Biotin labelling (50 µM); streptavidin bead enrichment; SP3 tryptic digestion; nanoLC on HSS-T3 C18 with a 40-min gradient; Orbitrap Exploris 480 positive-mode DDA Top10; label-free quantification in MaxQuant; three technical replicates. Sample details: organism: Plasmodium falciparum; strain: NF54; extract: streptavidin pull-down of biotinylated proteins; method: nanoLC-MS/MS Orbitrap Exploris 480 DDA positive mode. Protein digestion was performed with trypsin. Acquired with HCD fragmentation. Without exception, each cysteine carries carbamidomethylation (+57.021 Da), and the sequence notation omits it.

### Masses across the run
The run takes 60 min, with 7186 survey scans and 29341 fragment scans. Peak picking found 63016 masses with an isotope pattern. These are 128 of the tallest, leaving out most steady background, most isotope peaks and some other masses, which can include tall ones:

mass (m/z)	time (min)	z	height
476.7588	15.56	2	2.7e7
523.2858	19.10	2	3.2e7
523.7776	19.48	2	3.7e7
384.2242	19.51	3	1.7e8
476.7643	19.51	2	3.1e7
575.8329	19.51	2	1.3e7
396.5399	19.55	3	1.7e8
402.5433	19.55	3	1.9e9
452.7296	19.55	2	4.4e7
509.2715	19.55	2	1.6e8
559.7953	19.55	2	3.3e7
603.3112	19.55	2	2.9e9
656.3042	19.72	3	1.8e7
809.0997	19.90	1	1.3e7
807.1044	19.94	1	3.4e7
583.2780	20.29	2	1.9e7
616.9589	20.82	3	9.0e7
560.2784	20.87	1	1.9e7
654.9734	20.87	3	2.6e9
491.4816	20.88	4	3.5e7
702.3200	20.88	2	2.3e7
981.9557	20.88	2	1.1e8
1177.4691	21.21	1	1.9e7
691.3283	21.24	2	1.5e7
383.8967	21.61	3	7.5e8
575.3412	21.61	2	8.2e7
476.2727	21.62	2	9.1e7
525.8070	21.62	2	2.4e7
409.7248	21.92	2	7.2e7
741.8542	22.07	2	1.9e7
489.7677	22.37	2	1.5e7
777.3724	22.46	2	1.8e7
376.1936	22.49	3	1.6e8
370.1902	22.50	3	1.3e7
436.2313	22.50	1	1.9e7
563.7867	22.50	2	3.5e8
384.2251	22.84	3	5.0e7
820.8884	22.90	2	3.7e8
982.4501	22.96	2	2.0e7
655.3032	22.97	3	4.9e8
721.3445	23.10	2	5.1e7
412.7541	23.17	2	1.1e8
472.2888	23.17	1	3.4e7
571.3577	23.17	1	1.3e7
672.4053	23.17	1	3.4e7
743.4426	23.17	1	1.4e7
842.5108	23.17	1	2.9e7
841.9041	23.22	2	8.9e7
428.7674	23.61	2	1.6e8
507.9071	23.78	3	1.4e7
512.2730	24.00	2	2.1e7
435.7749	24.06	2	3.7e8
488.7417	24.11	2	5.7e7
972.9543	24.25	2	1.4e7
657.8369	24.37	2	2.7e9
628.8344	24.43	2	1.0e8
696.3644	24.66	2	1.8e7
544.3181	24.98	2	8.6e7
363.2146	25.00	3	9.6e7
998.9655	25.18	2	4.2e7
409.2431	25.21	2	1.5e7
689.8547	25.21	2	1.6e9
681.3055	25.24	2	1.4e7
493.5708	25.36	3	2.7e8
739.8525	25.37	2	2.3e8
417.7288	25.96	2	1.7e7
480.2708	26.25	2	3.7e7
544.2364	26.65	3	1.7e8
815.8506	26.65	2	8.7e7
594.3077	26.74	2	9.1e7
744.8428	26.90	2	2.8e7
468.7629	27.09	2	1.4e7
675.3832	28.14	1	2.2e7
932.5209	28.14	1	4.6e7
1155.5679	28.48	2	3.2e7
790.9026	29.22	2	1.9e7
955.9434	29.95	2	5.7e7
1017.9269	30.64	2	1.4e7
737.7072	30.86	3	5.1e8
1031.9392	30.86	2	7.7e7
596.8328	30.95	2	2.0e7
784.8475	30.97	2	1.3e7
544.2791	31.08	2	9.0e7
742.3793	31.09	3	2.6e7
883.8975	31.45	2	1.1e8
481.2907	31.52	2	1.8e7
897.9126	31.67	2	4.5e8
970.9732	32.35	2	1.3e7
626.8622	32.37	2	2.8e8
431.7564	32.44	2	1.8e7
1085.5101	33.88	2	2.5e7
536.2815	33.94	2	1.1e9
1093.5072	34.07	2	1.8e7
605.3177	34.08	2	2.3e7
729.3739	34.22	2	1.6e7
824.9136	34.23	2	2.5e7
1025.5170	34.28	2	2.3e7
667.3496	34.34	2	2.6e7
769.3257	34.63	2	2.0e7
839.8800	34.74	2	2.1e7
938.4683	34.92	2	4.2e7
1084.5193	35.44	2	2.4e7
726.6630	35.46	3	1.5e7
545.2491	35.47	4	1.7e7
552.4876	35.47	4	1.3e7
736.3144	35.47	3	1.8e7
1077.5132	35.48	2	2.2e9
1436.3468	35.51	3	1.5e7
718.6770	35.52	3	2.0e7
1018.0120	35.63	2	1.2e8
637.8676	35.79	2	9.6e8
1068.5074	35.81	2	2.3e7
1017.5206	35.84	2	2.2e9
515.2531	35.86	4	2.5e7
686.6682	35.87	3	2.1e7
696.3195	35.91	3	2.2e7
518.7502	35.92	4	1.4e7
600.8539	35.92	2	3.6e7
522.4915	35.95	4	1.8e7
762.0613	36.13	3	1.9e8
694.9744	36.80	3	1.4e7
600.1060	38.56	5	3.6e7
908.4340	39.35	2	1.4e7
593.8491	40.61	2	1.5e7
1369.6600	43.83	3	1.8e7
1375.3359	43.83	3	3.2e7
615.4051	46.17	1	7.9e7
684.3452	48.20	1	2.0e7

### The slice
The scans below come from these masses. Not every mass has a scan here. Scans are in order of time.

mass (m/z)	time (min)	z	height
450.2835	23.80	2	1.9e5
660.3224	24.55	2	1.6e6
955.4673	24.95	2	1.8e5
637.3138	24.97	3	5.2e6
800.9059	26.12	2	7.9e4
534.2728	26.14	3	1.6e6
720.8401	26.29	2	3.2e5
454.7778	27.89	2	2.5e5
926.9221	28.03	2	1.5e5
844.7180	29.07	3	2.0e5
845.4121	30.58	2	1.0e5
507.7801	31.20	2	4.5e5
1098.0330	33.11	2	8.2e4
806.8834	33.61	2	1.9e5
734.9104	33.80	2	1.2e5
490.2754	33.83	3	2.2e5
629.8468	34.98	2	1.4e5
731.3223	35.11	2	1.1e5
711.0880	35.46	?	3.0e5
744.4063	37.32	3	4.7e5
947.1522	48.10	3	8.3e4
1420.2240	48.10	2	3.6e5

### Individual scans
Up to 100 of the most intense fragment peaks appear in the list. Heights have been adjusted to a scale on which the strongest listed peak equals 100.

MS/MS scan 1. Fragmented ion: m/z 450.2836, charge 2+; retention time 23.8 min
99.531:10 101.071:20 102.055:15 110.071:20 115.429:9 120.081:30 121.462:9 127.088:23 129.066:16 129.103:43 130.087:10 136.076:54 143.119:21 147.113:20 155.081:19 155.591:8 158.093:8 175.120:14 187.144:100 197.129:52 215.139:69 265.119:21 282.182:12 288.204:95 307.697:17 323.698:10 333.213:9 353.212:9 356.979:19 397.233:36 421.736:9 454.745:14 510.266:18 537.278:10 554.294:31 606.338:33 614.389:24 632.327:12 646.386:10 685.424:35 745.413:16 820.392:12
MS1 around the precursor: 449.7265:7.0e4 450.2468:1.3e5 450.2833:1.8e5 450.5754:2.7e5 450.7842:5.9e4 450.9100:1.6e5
Plausible peptides:
1. TIAPALVSK	moderate, 75%
Peaks accounted for: y1-H2O at 129.103; y1-NH3 at 130.087; y1 at 147.113; a2 at 187.144; b2-H2O at 197.129; b2 at 215.139; IAP internal at 282.182; y6++ at 307.697; y3 at 333.213; y6 at 614.389; y7 at 685.424

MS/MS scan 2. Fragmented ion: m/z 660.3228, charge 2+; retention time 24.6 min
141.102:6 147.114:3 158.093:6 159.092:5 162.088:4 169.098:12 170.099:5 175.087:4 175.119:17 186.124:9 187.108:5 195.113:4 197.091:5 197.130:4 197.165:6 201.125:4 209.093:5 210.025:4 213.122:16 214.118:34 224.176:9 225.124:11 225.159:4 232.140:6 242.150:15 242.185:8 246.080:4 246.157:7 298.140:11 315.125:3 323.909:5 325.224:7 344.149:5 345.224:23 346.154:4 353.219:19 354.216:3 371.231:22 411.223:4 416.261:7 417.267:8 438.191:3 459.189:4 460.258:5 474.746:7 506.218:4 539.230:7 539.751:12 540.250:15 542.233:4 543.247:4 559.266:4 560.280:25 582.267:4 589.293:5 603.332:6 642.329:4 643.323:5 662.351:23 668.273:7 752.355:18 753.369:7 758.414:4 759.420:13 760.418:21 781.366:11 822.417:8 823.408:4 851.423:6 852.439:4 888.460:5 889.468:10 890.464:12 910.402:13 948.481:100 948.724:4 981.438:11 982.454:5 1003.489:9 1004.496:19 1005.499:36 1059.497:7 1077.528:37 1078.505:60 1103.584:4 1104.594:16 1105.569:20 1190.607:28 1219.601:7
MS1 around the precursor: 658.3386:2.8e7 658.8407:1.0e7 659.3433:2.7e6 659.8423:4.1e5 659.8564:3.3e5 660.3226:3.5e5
Plausible peptides:
1. LQPAEIETCMK	very strong, 99%
Peaks accounted for: y1 at 147.114; b2-NH3 at 225.124; b2 at 242.150; y3 at 438.191; y4 at 539.230; y9++ at 539.751; y9++ 13C at 540.250; y5 at 668.273; y6 at 781.366; y7 at 910.402; y8 at 981.438; y9 at 1078.505

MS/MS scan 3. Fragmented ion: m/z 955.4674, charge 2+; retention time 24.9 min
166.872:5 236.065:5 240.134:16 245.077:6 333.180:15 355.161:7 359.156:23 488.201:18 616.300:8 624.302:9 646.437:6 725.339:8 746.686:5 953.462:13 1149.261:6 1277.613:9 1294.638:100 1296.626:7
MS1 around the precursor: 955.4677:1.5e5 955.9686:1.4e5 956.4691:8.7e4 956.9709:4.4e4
Plausible peptides:
1. SGVDEKPMIEVTYQGEK	strong, 90%
Peaks accounted for: DE internal at 245.077; y3 at 333.180; b4 at 359.156; b5 at 488.201; b6 at 616.300; y5 at 624.302; y6 at 725.339; y8 at 953.462; y11-NH3 at 1277.613; y11 at 1294.638

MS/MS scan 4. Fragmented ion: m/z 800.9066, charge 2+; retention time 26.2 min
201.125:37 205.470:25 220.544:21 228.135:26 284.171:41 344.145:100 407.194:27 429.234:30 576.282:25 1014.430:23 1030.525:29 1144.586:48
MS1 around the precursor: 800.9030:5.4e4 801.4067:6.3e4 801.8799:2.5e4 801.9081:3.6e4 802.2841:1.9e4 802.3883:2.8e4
Plausible peptides:
1. IDDINNLNIYEHK	strong, 90%
Peaks accounted for: a2 at 201.125; IN internal at 228.135; y2 at 284.171; b3 at 344.145; y4 at 576.282; y8 at 1030.525; y9 at 1144.586

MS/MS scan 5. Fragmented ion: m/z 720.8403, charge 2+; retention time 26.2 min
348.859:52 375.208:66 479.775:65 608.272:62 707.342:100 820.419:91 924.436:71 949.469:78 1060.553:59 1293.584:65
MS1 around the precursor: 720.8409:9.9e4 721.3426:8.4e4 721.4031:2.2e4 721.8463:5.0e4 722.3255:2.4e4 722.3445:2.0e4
Plausible peptides:
1. FSEQELVDCSVK	strong, 90%
Peaks accounted for: y5 at 608.272; y6 at 707.342; y7 at 820.419; y8 at 949.469; y11 at 1293.584

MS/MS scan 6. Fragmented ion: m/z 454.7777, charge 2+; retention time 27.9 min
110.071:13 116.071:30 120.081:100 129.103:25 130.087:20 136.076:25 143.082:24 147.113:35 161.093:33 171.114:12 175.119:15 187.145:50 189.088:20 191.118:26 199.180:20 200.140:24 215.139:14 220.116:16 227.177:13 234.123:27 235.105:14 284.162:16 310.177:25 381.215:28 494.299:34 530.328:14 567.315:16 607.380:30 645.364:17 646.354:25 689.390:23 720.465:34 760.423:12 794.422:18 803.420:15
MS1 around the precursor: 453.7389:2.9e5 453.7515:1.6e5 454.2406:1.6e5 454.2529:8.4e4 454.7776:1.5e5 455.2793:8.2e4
Plausible peptides:
1. STLILAYK	very strong, 99%
Peaks accounted for: y1-H2O at 129.103; y1-NH3 at 130.087; imm Y at 136.076; y1 at 147.113; a2 at 161.093; b2 at 189.088; b3-H2O at 284.162; y2 at 310.177; y3 at 381.215; y4 at 494.299; y5 at 607.380; y6 at 720.465

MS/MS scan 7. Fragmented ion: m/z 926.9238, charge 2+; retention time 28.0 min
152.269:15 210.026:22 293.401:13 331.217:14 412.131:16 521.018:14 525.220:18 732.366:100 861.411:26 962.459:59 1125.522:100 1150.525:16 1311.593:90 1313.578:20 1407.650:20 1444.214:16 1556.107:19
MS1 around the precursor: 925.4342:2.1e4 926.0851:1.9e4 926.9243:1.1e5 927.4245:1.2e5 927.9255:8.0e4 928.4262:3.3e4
Plausible peptides:
1. NGPCLWYTEPSGTNTR	strong, 90%
Peaks accounted for: b4-NH3 at 412.131; b5-NH3 at 525.220; y7 at 732.366; y8 at 861.411; y9 at 962.459; y10 at 1125.522; y11 at 1311.593; y12-NH3 at 1407.650

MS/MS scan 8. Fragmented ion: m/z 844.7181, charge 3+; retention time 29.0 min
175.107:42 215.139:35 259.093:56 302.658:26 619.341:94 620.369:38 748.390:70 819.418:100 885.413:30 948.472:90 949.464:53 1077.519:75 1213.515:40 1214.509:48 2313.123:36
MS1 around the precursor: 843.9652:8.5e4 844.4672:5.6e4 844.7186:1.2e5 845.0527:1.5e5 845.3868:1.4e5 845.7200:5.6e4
Plausible peptides:
1. TTDNTYKEMEELEEAEGTSNLK	strong, 90%
Peaks accounted for: a2 at 175.107; EE internal at 259.093; y6 at 619.341; y7 at 748.390; y8 at 819.418; y9 at 948.472; y10 at 1077.519; b10 at 1213.515; b10 13C at 1214.509

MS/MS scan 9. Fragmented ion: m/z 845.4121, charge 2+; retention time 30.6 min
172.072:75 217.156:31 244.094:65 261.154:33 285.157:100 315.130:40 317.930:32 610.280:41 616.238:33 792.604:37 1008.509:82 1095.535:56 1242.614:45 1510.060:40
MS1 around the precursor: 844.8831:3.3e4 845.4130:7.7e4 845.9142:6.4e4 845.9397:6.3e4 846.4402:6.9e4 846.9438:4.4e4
Plausible peptides:
1. NGLYFSPTTVGEYNK	very strong, 99%
Peaks accounted for: b2 at 172.072; y2 at 261.154; b3 at 285.157; y5 at 610.280; y9 at 1008.509; y10 at 1095.535; y11 at 1242.614

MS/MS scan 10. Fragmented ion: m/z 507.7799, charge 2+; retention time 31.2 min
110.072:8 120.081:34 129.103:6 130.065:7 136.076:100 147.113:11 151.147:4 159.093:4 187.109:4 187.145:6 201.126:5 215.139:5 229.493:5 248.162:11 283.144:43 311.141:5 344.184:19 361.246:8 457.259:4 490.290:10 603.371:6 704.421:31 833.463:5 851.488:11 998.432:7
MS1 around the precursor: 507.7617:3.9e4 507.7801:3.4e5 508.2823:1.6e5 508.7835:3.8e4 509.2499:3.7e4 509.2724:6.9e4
Plausible peptides:
1. YFTLEITK	very strong, 99%
Peaks accounted for: imm F at 120.081; y1-H2O at 129.103; imm Y at 136.076; y1 at 147.113; TL-CO internal at 187.145; TL internal at 215.139; y2 at 248.162; a2 at 283.144; b2 at 311.141; TLE internal at 344.184; y3 at 361.246; y4 at 490.290; y5 at 603.371; y6 at 704.421; y7 at 851.488

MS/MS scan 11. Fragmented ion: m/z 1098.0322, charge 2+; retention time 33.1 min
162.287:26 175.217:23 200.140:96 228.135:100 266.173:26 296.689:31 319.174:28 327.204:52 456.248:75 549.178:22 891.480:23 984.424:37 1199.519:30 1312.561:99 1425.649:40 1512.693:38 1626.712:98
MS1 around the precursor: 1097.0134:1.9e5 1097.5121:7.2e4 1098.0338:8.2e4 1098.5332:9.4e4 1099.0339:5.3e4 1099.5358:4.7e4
Plausible peptides:
1. NIVEINSINVDSVCSTMGSR	strong, 90%
Peaks accounted for: a2 at 200.140; b2 at 228.135; y3 at 319.174; b3 at 327.204; b4 at 456.248; y9 at 984.424; y12 at 1312.561; y13 at 1425.649; y14 at 1512.693; y15 at 1626.712

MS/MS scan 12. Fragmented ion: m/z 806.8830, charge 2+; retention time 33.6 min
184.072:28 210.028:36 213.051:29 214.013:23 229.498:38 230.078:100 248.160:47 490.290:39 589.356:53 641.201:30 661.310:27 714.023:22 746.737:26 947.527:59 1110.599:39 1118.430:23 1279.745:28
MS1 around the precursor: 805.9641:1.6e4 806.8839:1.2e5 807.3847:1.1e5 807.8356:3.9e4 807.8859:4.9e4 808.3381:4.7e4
Plausible peptides:
1. NDDGTYNMIVEITK	strong, 90%
Peaks accounted for: b2-NH3 at 213.051; b2 at 230.078; y2 at 248.160; y4 at 490.290; y5 at 589.356; y8 at 947.527; y9 at 1110.599

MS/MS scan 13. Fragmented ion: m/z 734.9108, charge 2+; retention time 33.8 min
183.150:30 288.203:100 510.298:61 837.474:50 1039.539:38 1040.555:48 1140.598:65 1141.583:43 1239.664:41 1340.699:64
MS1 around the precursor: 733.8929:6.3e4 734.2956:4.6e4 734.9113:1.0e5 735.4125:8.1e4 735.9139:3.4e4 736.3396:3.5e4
Plausible peptides:
1. KTVTAMDIVYSLK	very strong, 99%
Peaks accounted for: y4 at 510.298; y7 at 837.474; y9 at 1039.539; y10 at 1140.598; y11 at 1239.664; y12 at 1340.699

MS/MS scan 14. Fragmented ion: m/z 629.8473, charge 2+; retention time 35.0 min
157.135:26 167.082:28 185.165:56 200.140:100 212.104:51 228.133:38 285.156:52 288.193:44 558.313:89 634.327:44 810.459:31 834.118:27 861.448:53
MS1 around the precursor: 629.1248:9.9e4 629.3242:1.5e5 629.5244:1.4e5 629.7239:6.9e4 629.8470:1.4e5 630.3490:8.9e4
Plausible peptides:
1. NLGINIMNLEK	strong, 90%
Peaks accounted for: a2 at 200.140; b2 at 228.133; b3 at 285.156; y5 at 634.327; y7 at 861.448

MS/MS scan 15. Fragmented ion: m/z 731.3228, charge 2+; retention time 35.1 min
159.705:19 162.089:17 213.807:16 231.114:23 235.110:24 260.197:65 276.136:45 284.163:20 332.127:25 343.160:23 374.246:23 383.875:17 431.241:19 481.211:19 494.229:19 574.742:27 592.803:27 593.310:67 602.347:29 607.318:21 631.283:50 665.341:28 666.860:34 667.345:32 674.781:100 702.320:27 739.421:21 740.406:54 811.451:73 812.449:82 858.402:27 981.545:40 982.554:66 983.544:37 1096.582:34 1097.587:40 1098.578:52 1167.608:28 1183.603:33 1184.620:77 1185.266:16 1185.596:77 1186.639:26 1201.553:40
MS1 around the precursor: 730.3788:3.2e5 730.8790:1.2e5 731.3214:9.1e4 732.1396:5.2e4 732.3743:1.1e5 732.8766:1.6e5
Plausible peptides: no peptide assigned

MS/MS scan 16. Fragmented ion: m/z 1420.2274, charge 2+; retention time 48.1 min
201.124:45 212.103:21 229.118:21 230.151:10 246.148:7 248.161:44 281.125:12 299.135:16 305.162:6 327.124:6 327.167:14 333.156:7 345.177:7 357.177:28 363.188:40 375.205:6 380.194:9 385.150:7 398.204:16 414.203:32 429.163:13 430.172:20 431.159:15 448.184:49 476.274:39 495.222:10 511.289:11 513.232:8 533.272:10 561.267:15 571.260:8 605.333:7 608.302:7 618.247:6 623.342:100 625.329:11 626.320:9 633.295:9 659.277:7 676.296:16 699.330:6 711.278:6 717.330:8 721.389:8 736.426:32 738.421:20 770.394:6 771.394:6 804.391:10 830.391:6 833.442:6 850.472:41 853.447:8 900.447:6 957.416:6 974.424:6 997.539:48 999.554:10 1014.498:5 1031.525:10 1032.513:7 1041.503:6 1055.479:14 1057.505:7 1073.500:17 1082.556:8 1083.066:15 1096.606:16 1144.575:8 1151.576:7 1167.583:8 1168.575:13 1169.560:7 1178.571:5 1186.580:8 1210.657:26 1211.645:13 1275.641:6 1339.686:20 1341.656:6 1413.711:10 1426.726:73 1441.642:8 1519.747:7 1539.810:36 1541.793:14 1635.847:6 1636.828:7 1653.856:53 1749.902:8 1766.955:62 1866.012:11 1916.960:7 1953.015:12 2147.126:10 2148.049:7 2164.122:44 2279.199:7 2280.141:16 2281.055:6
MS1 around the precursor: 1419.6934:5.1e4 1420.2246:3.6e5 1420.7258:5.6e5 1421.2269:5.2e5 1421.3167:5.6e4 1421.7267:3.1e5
Plausible peptides:
1. DIQGFDPNSVLNLSENVFNIFLDTK	strong, 90%
Peaks accounted for: a2 at 201.124; PN internal at 212.103; b2 at 229.118; y2-H2O at 230.151; y2 at 248.161; PNS-H2O internal at 281.125; PNS internal at 299.135; QGF internal at 333.156; y3-H2O at 345.177; b3 at 357.177; y3 at 363.188; FNI internal at 375.205; PNSV internal at 398.204; b4 at 414.203; QGFD internal at 448.184; y4 at 476.274; PNSVL internal at 511.289; a5 at 533.272; b5 at 561.267; y5-H2O at 605.333; y5 at 623.342; PNSVLN internal at 625.329; b6-NH3 at 659.277; b6 at 676.296; y6 at 736.426; y7-NH3 at 833.442; y7 at 850.472; b9 at 974.424; y8 at 997.539; b10-H2O at 1055.479; b10 at 1073.500; y19++ at 1082.556; y19++ 13C at 1083.066; y9 at 1096.606; b11-H2O at 1168.575; b11-NH3 at 1169.560; b11 at 1186.580; y10 at 1210.657; y11 at 1339.686; b13 at 1413.711; y12 at 1426.726; y13 at 1539.810; y14-H2O at 1635.847; y14-NH3 at 1636.828; y14 at 1653.856; y15-NH3 at 1749.902; y15 at 1766.955; y16 at 1866.012; y17 at 1953.015; y19-NH3 at 2147.126; y19 at 2164.122

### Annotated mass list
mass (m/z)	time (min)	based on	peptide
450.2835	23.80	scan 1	TIAPALVSK (uncertain)
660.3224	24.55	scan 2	LQPAEIETCMK
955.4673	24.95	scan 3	SGVDEKPMIEVTYQGEK
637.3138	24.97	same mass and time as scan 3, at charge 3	SGVDEKPMIEVTYQGEK
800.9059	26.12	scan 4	IDDINNLNIYEHK
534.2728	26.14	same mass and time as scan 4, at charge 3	IDDINNLNIYEHK
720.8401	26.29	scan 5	FSEQELVDCSVK
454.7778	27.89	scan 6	STLILAYK
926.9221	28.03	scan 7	NGPCLWYTEPSGTNTR
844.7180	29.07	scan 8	TTDNTYKEMEELEEAEGTSNLK
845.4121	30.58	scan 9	NGLYFSPTTVGEYNK
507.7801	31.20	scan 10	YFTLEITK
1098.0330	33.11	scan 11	NIVEINSINVDSVCSTMGSR
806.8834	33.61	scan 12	NDDGTYNMIVEITK
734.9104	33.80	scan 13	KTVTAMDIVYSLK
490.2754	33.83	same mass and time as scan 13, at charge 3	KTVTAMDIVYSLK
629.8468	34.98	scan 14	NLGINIMNLEK
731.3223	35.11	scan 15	not assigned
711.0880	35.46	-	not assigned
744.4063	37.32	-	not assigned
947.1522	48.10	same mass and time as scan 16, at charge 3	DIQGFDPNSVLNLSENVFNIFLDTK
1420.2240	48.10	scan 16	DIQGFDPNSVLNLSENVFNIFLDTK